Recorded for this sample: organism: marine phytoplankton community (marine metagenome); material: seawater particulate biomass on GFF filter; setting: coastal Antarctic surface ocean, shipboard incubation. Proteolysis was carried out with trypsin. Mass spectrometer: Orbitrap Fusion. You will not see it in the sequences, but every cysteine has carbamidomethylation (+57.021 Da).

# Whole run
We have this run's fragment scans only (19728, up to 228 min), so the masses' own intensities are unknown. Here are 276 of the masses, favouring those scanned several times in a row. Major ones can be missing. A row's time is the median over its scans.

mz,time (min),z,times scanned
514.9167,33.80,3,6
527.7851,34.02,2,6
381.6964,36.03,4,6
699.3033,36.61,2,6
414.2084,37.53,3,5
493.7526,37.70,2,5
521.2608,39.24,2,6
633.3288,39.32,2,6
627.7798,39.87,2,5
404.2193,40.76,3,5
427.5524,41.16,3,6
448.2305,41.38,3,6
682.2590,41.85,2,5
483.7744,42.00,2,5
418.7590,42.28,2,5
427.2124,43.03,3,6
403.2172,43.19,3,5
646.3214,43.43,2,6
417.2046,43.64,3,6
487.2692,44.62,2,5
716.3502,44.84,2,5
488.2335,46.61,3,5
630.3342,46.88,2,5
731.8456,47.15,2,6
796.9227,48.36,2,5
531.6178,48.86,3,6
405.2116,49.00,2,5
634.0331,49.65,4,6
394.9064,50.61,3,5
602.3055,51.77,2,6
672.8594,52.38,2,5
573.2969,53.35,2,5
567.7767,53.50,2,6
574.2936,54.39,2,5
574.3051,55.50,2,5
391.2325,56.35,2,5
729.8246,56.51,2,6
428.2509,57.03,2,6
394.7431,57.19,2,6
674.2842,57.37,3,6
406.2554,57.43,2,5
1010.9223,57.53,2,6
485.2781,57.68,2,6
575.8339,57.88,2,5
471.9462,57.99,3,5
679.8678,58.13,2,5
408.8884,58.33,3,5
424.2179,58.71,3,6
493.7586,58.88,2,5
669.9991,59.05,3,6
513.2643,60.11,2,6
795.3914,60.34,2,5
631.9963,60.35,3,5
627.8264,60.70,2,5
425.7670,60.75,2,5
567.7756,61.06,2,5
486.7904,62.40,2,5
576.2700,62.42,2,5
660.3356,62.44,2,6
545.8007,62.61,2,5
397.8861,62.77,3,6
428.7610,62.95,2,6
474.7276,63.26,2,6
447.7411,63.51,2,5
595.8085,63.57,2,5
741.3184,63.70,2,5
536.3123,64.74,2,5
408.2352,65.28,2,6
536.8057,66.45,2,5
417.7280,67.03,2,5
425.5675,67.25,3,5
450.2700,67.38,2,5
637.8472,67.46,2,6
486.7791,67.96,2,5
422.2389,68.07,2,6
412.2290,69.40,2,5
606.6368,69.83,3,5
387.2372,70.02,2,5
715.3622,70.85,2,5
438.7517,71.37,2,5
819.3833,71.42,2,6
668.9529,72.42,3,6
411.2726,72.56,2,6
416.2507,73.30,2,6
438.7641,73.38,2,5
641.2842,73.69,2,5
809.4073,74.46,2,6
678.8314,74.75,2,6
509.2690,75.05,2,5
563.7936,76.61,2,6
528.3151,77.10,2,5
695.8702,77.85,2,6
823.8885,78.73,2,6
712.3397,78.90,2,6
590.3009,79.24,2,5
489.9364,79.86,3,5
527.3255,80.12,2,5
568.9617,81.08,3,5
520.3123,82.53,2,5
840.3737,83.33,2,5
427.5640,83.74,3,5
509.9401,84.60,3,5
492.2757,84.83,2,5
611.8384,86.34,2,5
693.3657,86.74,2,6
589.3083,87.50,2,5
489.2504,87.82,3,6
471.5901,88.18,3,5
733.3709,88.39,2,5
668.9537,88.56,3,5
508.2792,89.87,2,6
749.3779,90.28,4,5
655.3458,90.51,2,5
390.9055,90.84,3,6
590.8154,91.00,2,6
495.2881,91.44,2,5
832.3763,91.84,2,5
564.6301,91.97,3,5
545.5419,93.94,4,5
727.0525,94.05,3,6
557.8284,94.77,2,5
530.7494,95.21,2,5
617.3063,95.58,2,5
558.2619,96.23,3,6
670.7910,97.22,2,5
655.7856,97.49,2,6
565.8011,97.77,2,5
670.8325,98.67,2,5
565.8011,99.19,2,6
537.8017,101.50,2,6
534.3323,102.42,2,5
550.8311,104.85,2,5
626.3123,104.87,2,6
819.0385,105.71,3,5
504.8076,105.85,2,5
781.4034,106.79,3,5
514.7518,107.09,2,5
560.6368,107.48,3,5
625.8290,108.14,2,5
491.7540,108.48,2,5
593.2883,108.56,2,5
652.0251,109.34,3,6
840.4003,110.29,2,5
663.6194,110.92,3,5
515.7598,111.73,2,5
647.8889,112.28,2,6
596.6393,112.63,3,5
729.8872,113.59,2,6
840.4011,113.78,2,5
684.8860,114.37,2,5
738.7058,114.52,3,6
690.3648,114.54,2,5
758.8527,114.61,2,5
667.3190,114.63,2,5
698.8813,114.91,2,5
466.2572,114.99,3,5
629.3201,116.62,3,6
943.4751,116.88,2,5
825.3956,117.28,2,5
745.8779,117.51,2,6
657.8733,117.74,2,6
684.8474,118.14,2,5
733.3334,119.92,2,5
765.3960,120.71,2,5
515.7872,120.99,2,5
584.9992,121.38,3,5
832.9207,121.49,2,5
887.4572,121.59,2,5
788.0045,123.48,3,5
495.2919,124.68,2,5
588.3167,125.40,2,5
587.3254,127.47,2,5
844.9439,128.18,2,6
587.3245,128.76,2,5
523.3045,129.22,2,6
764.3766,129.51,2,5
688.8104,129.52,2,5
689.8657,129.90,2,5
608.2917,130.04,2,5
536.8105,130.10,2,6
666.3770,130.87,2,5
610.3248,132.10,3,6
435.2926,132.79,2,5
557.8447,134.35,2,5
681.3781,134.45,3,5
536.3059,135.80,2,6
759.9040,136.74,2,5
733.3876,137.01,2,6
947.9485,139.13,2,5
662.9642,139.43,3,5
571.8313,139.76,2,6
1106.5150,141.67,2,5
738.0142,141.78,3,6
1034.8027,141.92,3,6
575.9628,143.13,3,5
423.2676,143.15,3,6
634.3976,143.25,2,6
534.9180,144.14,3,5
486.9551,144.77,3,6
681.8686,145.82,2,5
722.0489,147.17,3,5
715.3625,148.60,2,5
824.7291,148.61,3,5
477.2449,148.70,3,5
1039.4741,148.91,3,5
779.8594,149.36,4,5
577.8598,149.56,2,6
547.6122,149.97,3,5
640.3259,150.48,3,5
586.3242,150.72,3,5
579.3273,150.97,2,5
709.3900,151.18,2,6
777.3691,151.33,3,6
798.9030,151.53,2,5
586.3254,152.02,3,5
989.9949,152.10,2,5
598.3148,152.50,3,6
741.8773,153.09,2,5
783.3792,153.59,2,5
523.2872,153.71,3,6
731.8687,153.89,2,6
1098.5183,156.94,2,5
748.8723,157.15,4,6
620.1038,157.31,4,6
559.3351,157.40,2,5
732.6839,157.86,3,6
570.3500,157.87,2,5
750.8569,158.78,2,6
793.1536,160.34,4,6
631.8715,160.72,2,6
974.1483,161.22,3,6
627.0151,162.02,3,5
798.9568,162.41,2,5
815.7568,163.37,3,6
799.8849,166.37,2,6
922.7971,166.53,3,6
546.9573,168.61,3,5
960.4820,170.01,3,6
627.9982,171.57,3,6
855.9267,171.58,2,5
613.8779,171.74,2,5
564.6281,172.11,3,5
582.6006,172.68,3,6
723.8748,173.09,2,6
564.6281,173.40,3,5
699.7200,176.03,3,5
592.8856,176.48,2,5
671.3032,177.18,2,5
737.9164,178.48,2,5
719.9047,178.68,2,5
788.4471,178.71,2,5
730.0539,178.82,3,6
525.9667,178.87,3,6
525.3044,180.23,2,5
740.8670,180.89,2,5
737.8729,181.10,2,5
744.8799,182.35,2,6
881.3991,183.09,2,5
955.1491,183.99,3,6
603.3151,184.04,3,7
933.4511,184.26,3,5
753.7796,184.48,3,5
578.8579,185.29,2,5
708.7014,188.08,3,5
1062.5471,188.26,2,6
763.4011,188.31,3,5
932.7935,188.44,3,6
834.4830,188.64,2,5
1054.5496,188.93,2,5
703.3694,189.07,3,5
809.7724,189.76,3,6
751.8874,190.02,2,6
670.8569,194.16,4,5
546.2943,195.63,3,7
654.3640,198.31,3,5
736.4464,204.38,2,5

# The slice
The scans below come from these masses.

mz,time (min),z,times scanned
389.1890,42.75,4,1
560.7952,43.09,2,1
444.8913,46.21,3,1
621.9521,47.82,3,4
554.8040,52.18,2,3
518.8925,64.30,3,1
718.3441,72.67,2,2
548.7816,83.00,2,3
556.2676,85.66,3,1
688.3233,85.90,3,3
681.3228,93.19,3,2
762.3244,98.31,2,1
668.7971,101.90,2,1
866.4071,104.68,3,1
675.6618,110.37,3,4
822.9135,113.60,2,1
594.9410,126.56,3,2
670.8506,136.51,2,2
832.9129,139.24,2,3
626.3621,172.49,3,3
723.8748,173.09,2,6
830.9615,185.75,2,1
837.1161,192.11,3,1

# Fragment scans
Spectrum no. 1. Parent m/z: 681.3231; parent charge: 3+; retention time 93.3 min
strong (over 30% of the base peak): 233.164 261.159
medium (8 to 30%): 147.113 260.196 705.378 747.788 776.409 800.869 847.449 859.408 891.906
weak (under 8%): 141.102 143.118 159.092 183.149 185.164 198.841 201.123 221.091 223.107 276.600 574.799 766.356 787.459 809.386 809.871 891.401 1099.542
Assigned peaks: 233.164 (a(2)); 261.159 (b(2)); 847.449 (y(9)); 776.409 (y(8)); 260.196 (y(2)); 147.113 (y(1)); 705.378 (y(7)); 800.869 (y(16)-H2O²⁺); 859.408 (y(17)-CH4SO²⁺); 809.871 (y(16)²⁺); 891.401 (y(17)²⁺); 1099.542 (y(11)); 766.356 (y(15)²⁺)
Putative peptide: FLYSM(ox)EGVN(deam)HAAATSGEIK
Match probability: 0.95
Alternatives: none

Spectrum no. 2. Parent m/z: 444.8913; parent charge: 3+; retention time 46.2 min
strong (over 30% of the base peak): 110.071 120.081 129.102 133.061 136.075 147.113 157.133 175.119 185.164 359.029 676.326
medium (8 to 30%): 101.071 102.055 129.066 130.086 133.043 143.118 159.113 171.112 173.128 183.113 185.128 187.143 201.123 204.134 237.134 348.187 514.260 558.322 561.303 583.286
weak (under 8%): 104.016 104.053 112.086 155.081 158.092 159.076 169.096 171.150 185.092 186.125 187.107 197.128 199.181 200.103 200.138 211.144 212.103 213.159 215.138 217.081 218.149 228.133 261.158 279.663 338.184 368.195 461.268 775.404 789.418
Assigned peaks: 129.102 (y(1)-H2O); 147.113 (y(1)); 130.086 (y(1)-NH3); 514.260 (b(4)); 558.322 (y(6)); 348.187 (y(4)); 102.055 (imm(E)); 204.134 (y(2)); 133.043 (imm(C(cam))); 187.107 (y(2)-NH3); 261.158 (y(3)); 112.086 (imm(R-NH3)); 279.663 (y(6)²⁺); 461.268 (y(5)); 186.125 (y(2)-H2O)
Putative peptide: RLEDCTPLSGGK
Match probability: 0.99
Alternatives: none

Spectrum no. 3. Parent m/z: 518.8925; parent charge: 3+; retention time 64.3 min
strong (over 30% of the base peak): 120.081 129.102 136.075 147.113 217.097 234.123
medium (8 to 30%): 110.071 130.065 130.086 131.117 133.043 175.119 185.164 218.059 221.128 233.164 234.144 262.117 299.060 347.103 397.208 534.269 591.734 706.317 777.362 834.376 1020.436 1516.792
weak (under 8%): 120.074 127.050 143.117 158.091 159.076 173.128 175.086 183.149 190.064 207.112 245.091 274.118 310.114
Assigned peaks: 120.081 (imm(F)); 234.123 (a(2)); 136.075 (imm(Y)); 129.102 (y(1)-H2O); 147.113 (y(1)); 706.317 (y(6)); 133.043 (imm(C(cam))); 1020.436 (y(10)); 110.071 (imm(H)); 262.117 (b(2)); 234.144 (y(2)); 218.059 (internal CG); 397.208 (y(3)); 834.376 (y(8)); 534.269 (y(4)); 130.086 (y(1)-NH3); 777.362 (y(7)); 347.103 (internal CGE); 310.114 (internal GDH); 245.091 (b(2)-NH3); 190.064 (internal CG-CO)
Putative peptide: NFLCGEGAGDHYSK
Match probability: 0.99
Alternatives: none

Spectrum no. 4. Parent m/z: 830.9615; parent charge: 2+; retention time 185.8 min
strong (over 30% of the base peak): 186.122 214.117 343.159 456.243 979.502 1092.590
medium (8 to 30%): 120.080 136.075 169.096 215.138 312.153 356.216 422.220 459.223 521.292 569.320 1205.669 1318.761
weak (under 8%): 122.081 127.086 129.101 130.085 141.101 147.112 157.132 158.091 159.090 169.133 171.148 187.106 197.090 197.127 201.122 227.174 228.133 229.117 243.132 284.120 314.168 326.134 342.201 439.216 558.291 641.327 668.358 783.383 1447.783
Assigned peaks: 979.502 (y(9)); 343.159 (b(3)); 214.117 (b(2)); 186.122 (a(2)); 456.243 (b(4)); 1092.590 (y(10)); 1205.669 (y(11)); 312.153 (internal PVD); 422.220 (y(4)); 1318.761 (y(12)); 120.080 (imm(F)); 215.138 (internal EI-CO); 569.320 (b(5)); 521.292 (y(5)); 356.216 (internal EII); 459.223 (internal PVDF); 783.383 (y(7)); 243.132 (internal EI); 326.134 (b(3)-NH3); 1447.783 (y(13)); 229.117 (internal VE); 439.216 (b(4)-NH3); 147.112 (y(1)); 668.358 (y(6)); 342.201 (internal VEI); 558.291 (internal PVDFV); 129.101 (y(1)-H2O); 169.133 (internal PV-CO); 197.090 (b(2)-NH3); 197.127 (internal PV); 227.174 (internal II); 130.085 (y(1)-NH3); 201.122 (internal VT)
Putative peptide: NVEIILPVDFVTSSK
Match probability: 0.99
Alternatives: none

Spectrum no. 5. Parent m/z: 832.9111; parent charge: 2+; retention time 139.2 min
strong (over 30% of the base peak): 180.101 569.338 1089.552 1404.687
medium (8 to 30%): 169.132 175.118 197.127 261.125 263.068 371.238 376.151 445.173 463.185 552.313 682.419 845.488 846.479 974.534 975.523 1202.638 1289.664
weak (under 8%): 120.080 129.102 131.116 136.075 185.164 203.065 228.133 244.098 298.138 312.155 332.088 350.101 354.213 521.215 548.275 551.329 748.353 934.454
Assigned peaks: 569.338 (y(5)); 1089.552 (y(9)); 1404.687 (y(12)); 682.419 (y(6)); 974.534 (y(8)); 261.125 (b(2)); 845.488 (y(7)); 1202.638 (y(10)); 376.151 (b(3)); 263.068 (internal M(ox)D); 445.173 (b(4)-H2O); 1289.664 (y(11)); 371.238 (y(3)); 175.118 (y(1)); 463.185 (b(4)); 197.127 (b(2)-CH4SO); 552.313 (y(5)-NH3); 551.329 (y(5)-H2O); 354.213 (y(3)-NH3); 136.075 (imm(Y)); 350.101 (internal M(ox)DS); 332.088 (internal M(ox)DS-H2O); 312.155 (b(3)-CH4SO); 203.065 (internal DS)
Putative peptide: LM(ox)DSIDEYIPTPVR
Match probability: 0.99
Alternatives: none

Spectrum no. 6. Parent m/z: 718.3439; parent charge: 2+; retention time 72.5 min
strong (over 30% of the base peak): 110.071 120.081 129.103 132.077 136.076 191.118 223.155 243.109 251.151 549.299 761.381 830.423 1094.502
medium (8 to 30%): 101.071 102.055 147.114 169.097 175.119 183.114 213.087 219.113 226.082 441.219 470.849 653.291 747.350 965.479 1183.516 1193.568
Assigned peaks: 243.109 (b(2)); 120.081 (imm(F)); 761.381 (y(7)); 549.299 (y(5)); 1094.502 (y(10)); 965.479 (y(9)); 1193.568 (y(11)); 226.082 (b(2)-NH3); 175.119 (y(1)); 102.055 (imm(E)); 101.071 (imm(Q))
Putative peptide: NQVEGFPDSSTVR
Match probability: 0.99
Alternatives: none

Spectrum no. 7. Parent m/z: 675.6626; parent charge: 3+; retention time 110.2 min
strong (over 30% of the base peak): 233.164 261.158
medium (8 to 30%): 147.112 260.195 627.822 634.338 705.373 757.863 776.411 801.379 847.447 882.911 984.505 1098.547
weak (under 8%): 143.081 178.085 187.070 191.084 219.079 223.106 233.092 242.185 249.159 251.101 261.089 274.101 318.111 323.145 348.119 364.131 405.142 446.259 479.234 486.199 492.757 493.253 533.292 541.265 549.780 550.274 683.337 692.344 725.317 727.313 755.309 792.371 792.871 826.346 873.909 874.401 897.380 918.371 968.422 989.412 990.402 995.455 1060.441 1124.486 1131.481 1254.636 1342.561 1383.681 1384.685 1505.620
Relative to scan 1, the neutral mass is about 16.98 Da lighter. The peaks in common include that scan's b(2), y(1), y(2), y(7), y(8) and y(9). Moved by the same mass, divided by the ion's charge: scan 1's y(15)²⁺ to 757.863, y(16)²⁺ to 801.379, y(17)²⁺ to 882.911.
Assigned peaks: 233.164 (a(2)); 261.158 (b(2)); 260.195 (y(2)); 847.447 (y(9)); 776.411 (y(8)); 801.379 (y(16)²⁺); 882.911 (y(17)²⁺); 147.112 (y(1)); 1098.547 (y(11)); 984.505 (y(10)); 627.822 (y(13)²⁺); 705.373 (y(7)); 757.863 (y(15)²⁺); 634.338 (y(6)); 251.101 (internal YS); 223.106 (internal YS-CO); 533.292 (y(5)); 692.344 (y(14)²⁺); 1254.636 (y(13)); 191.084 (internal SM-CO); 492.757 (y(10)²⁺); 219.079 (internal SM); 446.259 (y(4)); 683.337 (y(14)-H2O²⁺); 261.089 (internal ME); 549.780 (y(11)²⁺); 792.871 (y(16)-NH3²⁺); 233.092 (internal YS-H2O); 318.111 (internal MEG); 274.101 (internal SGE); 873.909 (y(17)-H2O²⁺); 405.142 (internal SMEG); 143.081 (internal AA); 323.145 (internal NHA); 187.070 (internal EG); 792.371 (y(16)-H2O²⁺); 1384.685 (y(14) 13C); 1383.681 (y(14)); 242.185 (y(2)-H2O); 541.265 (y(11)-NH3²⁺); 348.119 (internal SME)
Putative peptide: FLYSMEGVNHAAATSGEIK
Match probability: 0.99
Alternatives: none

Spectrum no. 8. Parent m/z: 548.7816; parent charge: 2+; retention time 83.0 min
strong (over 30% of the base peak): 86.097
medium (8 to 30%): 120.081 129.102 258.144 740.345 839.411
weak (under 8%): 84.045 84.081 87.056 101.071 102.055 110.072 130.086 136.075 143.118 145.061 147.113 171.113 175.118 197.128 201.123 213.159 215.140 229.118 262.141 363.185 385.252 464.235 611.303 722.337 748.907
Assigned peaks: 86.097 (imm(L/I)); 258.144 (b(3)); 839.411 (y(7)); 740.345 (y(6)); 120.081 (imm(F)); 129.102 (y(1)-H2O); 84.081 (imm(K-NH3)); 611.303 (y(5)); 147.113 (y(1)); 363.185 (y(3)); 130.086 (y(1)-NH3); 84.045 (imm(E-H2O)); 143.118 (internal GI-CO); 145.061 (b(2)); 464.235 (y(4)); 262.141 (y(2)); 201.123 (internal VE-CO); 722.337 (y(6)-H2O); 213.159 (internal IV); 171.113 (internal GI); 102.055 (imm(E)); 229.118 (internal VE)
Putative peptide: SGIVEFTTDK
Match probability: 0.99
Alternatives: none

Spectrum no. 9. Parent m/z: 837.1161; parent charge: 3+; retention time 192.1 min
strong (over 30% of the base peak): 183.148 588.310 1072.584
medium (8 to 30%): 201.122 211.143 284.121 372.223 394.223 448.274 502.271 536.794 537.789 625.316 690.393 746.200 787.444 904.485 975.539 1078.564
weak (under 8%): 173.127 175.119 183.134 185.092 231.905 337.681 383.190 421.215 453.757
Assigned peaks: 1072.584 (y(10)); 183.148 (a(2)); 211.143 (b(2)); 284.121 (internal PAD); 625.316 (internal PADVLE); 536.794 (y(10)²⁺); 975.539 (y(9)); 787.444 (b(8)); 690.393 (y(6)); 904.485 (y(8)); 394.223 (b(8)²⁺); 448.274 (y(4)); 383.190 (internal PADV); 421.215 (internal PSVH); 185.092 (internal PS)
Putative peptide: LPPSVHVGLFSATMPADVLELTSK
Match probability: 0.90
Alternatives: none

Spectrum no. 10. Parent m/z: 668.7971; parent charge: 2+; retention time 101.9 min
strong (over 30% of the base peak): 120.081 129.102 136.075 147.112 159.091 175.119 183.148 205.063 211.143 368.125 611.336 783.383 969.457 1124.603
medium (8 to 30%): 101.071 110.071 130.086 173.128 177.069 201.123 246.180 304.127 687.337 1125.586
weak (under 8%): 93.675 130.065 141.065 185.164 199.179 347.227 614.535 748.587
Assigned peaks: 136.075 (imm(Y)); 205.063 (b(2)); 368.125 (b(3)); 147.112 (y(1)); 159.091 (imm(W)); 129.102 (y(1)-H2O); 783.383 (y(7)); 969.457 (y(8)); 304.127 (b(3)-CH4SO); 201.123 (internal TV); 173.128 (internal TV-CO); 177.069 (a(2)); 130.086 (y(1)-NH3); 246.180 (y(2)); 347.227 (y(3)); 141.065 (b(2)-CH4SO)
Putative peptide: M(ox)GYWDASYTVK
Match probability: 0.99
Alternatives: none

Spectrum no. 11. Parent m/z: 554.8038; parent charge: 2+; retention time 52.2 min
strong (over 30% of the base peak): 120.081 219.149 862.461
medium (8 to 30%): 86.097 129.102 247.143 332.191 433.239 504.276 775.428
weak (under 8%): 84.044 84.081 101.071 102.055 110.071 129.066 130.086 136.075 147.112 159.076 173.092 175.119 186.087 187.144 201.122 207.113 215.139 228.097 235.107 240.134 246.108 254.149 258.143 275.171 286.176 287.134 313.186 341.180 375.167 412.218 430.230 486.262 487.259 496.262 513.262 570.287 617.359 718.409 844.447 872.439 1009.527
Assigned peaks: 120.081 (imm(F)); 219.149 (a(2)); 862.461 (y(9)); 247.143 (b(2)); 504.276 (y(5)); 433.239 (y(4)); 86.097 (imm(L/I)); 775.428 (y(8)); 332.191 (y(3)); 129.102 (y(1)-H2O); 147.112 (y(1)); 617.359 (y(6)); 844.447 (y(9)-H2O); 84.081 (imm(K-NH3)); 1009.527 (y(10)); 718.409 (y(7)); 235.107 (internal FS); 207.113 (internal FS-CO); 258.143 (y(2)-NH3); 130.086 (y(1)-NH3); 228.097 (internal SGT-H2O); 84.044 (imm(Q-NH3)); 246.108 (internal SGT); 101.071 (imm(Q)); 496.262 (y(10)-H2O²⁺); 186.087 (internal GQ); 275.171 (y(2)); 486.262 (y(5)-H2O); 173.092 (internal AT); 215.139 (internal TI); 187.144 (internal TI-CO); 159.076 (internal GT); 287.134 (internal TGQ); 286.176 (internal TIA)
Putative peptide: VFSGTIATGQK
Match probability: 0.99
Alternatives: none

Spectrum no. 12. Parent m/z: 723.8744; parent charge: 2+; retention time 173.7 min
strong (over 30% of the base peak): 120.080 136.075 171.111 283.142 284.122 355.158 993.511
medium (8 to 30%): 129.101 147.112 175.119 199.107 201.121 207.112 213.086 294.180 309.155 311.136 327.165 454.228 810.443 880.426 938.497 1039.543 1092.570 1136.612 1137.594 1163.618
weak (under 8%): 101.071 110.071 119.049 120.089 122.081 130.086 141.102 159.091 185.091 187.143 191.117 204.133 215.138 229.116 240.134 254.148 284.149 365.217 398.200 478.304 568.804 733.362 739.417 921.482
Assigned peaks: 136.075 (imm(Y)); 120.080 (imm(F)); 283.142 (a(2)); 171.111 (internal PT-CO); 1136.612 (y(10)); 129.101 (y(1)-H2O); 810.443 (y(7)); 294.180 (y(2)); 938.497 (y(8)); 1039.543 (y(9)); 147.112 (y(1)); 199.107 (internal PT); 309.155 (internal PTQ-H2O); 327.165 (internal PTQ); 311.136 (b(2)); 568.804 (y(10)²⁺); 130.086 (y(1)-NH3); 101.071 (imm(Q)); 365.217 (y(3)); 921.482 (y(8)-NH3); 739.417 (y(6)); 398.200 (internal PTQA); 478.304 (y(4))
Putative peptide: YFPTQAFNLAFK
Match probability: 0.75
Alternatives: none

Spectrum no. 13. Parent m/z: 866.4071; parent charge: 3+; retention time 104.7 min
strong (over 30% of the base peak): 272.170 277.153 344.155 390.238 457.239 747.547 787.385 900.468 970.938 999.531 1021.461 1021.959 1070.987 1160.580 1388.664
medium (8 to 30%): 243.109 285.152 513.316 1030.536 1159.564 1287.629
Assigned peaks: 1070.987 (y(19)²⁺); 1021.959 (y(18)²⁺ 13C); 1388.664 (y(12)); 272.170 (y(2)); 344.155 (b(4)); 900.468 (y(8)); 1021.461 (y(18)²⁺); 970.938 (y(17)²⁺); 457.239 (b(5)); 787.385 (y(7)); 999.531 (y(9)); 1159.564 (y(10)); 1287.629 (y(11)); 513.316 (y(5)); 285.152 (internal GNI); 243.109 (internal AGN)
Putative peptide: TAGNIVTGDDHQTQCVLNCGALPR
Match probability: 0.99
Alternatives: none

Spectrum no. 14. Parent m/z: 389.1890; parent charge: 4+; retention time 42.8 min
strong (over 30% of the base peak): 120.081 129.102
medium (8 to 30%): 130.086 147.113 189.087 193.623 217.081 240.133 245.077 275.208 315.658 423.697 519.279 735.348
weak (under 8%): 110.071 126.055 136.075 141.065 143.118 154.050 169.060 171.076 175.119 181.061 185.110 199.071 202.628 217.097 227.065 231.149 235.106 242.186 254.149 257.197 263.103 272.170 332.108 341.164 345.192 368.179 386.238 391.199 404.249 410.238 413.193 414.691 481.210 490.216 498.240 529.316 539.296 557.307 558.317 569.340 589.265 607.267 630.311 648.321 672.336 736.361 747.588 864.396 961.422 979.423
Assigned peaks: 129.102 (y(1)-H2O); 120.081 (imm(F)); 217.081 (internal ES); 193.623 (y(3)-H2O²⁺); 519.279 (y(4)); 275.208 (y(2)); 245.077 (internal DE); 147.113 (y(1)); 315.658 (y(5)-H2O²⁺); 735.348 (y(6)); 423.697 (y(7)-H2O²⁺); 130.086 (y(1)-NH3); 189.087 (internal ES-CO); 368.179 (y(6)²⁺); 557.307 (b(5)-H2O); 263.103 (internal FD); 199.071 (internal ES-H2O); 391.199 (internal KFD); 386.238 (y(3)-H2O); 404.249 (y(3)); 648.321 (y(5)); 242.186 (internal LK); 672.336 (b(6)-H2O); 169.060 (b(2)-H2O); 630.311 (y(5)-H2O); 490.216 (y(8)²⁺); 332.108 (internal DES); 227.065 (internal DE-H2O); 202.628 (y(3)²⁺); 961.422 (y(8)-H2O); 864.396 (y(7)); 257.197 (y(2)-H2O); 410.238 (b(4)-H2O); 979.423 (y(8)); 235.106 (internal FD-CO); 481.210 (y(8)-H2O²⁺)
Putative peptide: EGLKFDESEDEKK
Match probability: 0.99
Alternatives: none

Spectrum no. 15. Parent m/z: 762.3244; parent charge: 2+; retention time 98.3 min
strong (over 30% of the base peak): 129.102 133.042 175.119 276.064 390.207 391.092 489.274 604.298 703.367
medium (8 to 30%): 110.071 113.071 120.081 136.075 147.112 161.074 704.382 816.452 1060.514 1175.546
Assigned peaks: 133.042 (imm(C(cam))); 604.298 (y(5)); 703.367 (y(6)); 390.207 (y(3)); 276.064 (internal CD); 489.274 (y(4)); 391.092 (internal CDD); 175.119 (y(1)); 816.452 (y(7)); 161.074 (a(2)); 1060.514 (y(9)); 1175.546 (y(10))
Putative peptide: GMCDDELVDVTNR
Match probability: 0.99
Alternatives: none

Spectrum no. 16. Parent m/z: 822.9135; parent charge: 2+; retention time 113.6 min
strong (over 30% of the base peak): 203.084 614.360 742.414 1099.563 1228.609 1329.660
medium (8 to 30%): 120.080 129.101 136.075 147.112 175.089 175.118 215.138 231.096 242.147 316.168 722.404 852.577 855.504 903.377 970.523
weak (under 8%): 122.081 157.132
Assigned peaks: 614.360 (y(5)); 203.084 (b(2)); 1329.660 (y(11)); 1228.609 (y(10)); 742.414 (y(6)); 1099.563 (y(9)); 175.089 (a(2)); 855.504 (y(7)); 970.523 (y(8)); 316.168 (b(3)); 175.118 (y(1)); 215.138 (internal LT); 231.096 (internal TE); 242.147 (internal IQ)
Putative peptide: MALTEEDIQPQLTR
Match probability: 0.99
Alternatives: none

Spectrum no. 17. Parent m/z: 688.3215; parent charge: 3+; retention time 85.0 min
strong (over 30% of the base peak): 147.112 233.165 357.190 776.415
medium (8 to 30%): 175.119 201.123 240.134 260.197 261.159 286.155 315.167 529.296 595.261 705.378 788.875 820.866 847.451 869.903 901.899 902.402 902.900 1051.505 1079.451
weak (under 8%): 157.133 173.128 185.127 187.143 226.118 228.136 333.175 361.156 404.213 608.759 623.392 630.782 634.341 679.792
Assigned peaks: 233.165 (a(2)); 776.415 (y(8)); 147.112 (y(1)); 260.197 (y(2)); 261.159 (b(2)); 869.903 (y(17)-CH4SO²⁺); 847.451 (y(9)); 1079.451 (b(9)); 902.900 (y(17)²⁺ 13C2); 902.402 (y(17)²⁺ 13C); 705.378 (y(7)); 901.899 (y(17)²⁺); 315.167 (internal AAAT); 634.341 (y(6)); 679.792 (b(12)²⁺); 608.759 (b(10)²⁺)
Putative peptide: FLYSM(ox)EGVNHAAATSGEIK + a sodium ion in place of a proton (+21.982 Da) (site open)
Match probability: 0.35
Alternatives: none

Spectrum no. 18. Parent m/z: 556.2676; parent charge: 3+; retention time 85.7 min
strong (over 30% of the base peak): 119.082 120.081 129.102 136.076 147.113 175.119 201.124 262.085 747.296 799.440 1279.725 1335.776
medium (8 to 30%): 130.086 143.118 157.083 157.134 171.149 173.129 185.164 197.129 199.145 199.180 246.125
Assigned peaks: none made
Putative peptide: no peptide assigned

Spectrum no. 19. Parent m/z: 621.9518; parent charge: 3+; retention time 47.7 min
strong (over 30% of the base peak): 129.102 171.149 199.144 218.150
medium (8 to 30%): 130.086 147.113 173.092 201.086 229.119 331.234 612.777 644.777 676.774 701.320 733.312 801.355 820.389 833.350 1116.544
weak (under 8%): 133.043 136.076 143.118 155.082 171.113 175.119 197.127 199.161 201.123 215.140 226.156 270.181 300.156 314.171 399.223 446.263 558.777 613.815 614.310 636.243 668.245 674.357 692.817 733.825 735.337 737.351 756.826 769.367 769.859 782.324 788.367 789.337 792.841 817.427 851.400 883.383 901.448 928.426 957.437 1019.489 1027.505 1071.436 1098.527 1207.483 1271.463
Assigned peaks: 171.149 (a(2)); 199.144 (b(2)); 218.150 (y(2)); 129.102 (y(1)-H2O); 801.355 (y(15)-CH4SO²⁺); 147.113 (y(1)); 201.086 (internal AE); 701.320 (y(13)-CH4SO²⁺); 833.350 (y(15)²⁺); 130.086 (y(1)-NH3); 331.234 (y(3)); 173.092 (internal AE-CO); 676.774 (y(12)²⁺); 820.389 (y(8)-CH4SO); 644.777 (y(12)-CH4SO²⁺); 229.119 (internal DI); 733.312 (y(13)²⁺); 270.181 (b(3)); 201.123 (y(2)-NH3); 171.113 (internal VA); 737.351 (y(7)); 399.223 (b(4)); 300.156 (internal VAE); 143.118 (internal VA-CO); 446.263 (y(4)); 314.171 (internal AEI); 133.043 (imm(C(cam)))
Putative peptide: VVAEIGCNHM(ox)GSM(ox)DIAK
Match probability: 0.99
Alternatives: none

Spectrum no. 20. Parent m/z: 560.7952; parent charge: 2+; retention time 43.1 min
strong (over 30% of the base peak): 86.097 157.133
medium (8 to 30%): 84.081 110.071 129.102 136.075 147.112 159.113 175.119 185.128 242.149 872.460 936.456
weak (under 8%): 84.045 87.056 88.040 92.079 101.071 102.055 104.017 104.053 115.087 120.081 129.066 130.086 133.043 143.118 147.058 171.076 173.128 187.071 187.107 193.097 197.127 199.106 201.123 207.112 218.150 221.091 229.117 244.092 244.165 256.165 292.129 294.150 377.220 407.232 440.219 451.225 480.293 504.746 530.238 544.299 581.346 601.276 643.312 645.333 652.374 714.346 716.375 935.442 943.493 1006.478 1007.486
Assigned peaks: 86.097 (imm(L/I)); 157.133 (a(2)); 185.128 (b(2)); 129.102 (y(1)-H2O); 84.081 (imm(K-NH3)); 110.071 (imm(H)); 147.112 (y(1)); 872.460 (y(8)-CH4SO); 242.149 (b(3)); 936.456 (y(8)); 120.081 (imm(F)); 101.071 (internal AG-CO); 130.086 (y(1)-NH3); 943.493 (y(9)-CH4SO); 292.129 (internal GFS); 645.333 (y(5)); 1007.486 (y(9)); 407.232 (y(3)); 440.219 (y(7)²⁺); 294.150 (y(2)); 544.299 (y(4)); 480.293 (y(4)-CH4SO); 129.066 (internal AG); 104.053 (imm(M)); 714.346 (b(7))
Putative peptide: IAGFSTHLM(ox)K
Match probability: 0.99
Alternatives: none

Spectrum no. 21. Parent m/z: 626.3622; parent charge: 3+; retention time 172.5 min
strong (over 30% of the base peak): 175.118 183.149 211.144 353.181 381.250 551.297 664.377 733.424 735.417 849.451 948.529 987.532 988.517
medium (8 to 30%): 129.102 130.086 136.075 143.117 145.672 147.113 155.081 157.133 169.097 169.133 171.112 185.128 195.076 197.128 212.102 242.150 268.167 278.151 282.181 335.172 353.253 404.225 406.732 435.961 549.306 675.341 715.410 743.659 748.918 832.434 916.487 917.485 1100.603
Assigned peaks: 551.297 (y(4)); 849.451 (y(7)); 664.377 (y(5)); 948.529 (y(8)); 183.149 (internal PL-CO); 381.250 (b(4)); 733.424 (b(8)); 735.417 (y(6)); 211.144 (internal PL); 353.181 (internal PPGT); 175.118 (y(1)); 549.306 (internal PPGTPV); 748.918 (y(14)²⁺); 832.434 (y(7)-NH3); 404.225 (y(3)); 353.253 (a(4)); 169.133 (internal VP-CO); 715.410 (b(8)-H2O); 282.181 (b(3)); 197.128 (internal VP); 157.133 (internal AL-CO); 169.097 (b(2)); 185.128 (internal AL); 155.081 (internal PG)
Putative peptide: APLVPPGTPVVNALFTQR
Match probability: 0.99
Alternatives: none

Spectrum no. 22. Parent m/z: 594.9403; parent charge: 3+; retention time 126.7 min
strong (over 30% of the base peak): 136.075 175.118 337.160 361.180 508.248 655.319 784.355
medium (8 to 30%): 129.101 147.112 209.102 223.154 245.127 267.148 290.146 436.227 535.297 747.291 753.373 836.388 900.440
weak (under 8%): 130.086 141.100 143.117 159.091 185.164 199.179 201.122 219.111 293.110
Assigned peaks: 136.075 (imm(Y)); 175.118 (y(1)); 508.248 (y(4)); 655.319 (y(5)); 784.355 (y(6)); 337.160 (b(3)); 361.180 (y(3)); 209.102 (b(2)); 436.227 (b(4)); 836.388 (b(8)); 290.146 (y(2)); 535.297 (b(5)); 219.111 (internal FA); 293.110 (internal YE)
Putative peptide: AHQVVEDGYEFFADR
Match probability: 0.99
Alternatives: none

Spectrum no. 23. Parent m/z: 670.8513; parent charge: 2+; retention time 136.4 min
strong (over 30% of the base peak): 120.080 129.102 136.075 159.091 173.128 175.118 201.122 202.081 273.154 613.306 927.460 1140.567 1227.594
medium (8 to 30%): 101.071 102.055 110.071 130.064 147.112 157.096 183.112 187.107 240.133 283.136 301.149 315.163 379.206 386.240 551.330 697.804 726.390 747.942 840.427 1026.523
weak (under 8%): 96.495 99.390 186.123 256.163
Assigned peaks: 927.460 (y(8)); 120.080 (imm(F)); 129.102 (internal GV-CO); 173.128 (a(2)); 1140.567 (y(11)); 613.306 (y(5)); 175.118 (y(1)); 201.122 (b(2)); 1227.594 (y(12)); 202.081 (internal SN); 379.206 (y(3)); 315.163 (b(4)); 1026.523 (y(9)); 840.427 (y(7)); 240.133 (b(3)-H2O); 726.390 (y(6)); 301.149 (internal VSN); 157.096 (internal GV); 283.136 (internal VSN-H2O); 183.112 (b(2)-H2O); 187.107 (internal VS)
Putative peptide: ISGGVSNLSFGFR
Match probability: 0.75
Alternatives: none

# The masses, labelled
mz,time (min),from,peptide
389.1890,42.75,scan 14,EGLKFDESEDEKK
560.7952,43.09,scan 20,IAGFSTHLM(ox)K
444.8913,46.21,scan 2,RLEDCTPLSGGK
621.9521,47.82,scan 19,VVAEIGCNHM(ox)GSM(ox)DIAK
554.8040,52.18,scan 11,VFSGTIATGQK
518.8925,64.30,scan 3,NFLCGEGAGDHYSK
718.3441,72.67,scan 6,NQVEGFPDSSTVR
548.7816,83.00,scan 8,SGIVEFTTDK
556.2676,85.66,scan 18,unknown
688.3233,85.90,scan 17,FLYSM(ox)EGVNHAAATSGEIK + a sodium ion in place of a proton (+21.982 Da) (site open) (only a guess)
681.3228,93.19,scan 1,FLYSM(ox)EGVN(deam)HAAATSGEIK
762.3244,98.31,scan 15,GMCDDELVDVTNR
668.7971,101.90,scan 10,M(ox)GYWDASYTVK
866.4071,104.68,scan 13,TAGNIVTGDDHQTQCVLNCGALPR
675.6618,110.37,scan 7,FLYSMEGVNHAAATSGEIK
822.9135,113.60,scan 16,MALTEEDIQPQLTR
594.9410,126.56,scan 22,AHQVVEDGYEFFADR
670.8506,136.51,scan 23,ISGGVSNLSFGFR (uncertain)
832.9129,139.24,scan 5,LM(ox)DSIDEYIPTPVR
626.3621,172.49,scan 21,APLVPPGTPVVNALFTQR
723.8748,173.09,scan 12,YFPTQAFNLAFK (uncertain)
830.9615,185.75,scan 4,NVEIILPVDFVTSSK
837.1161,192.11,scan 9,LPPSVHVGLFSATMPADVLELTSK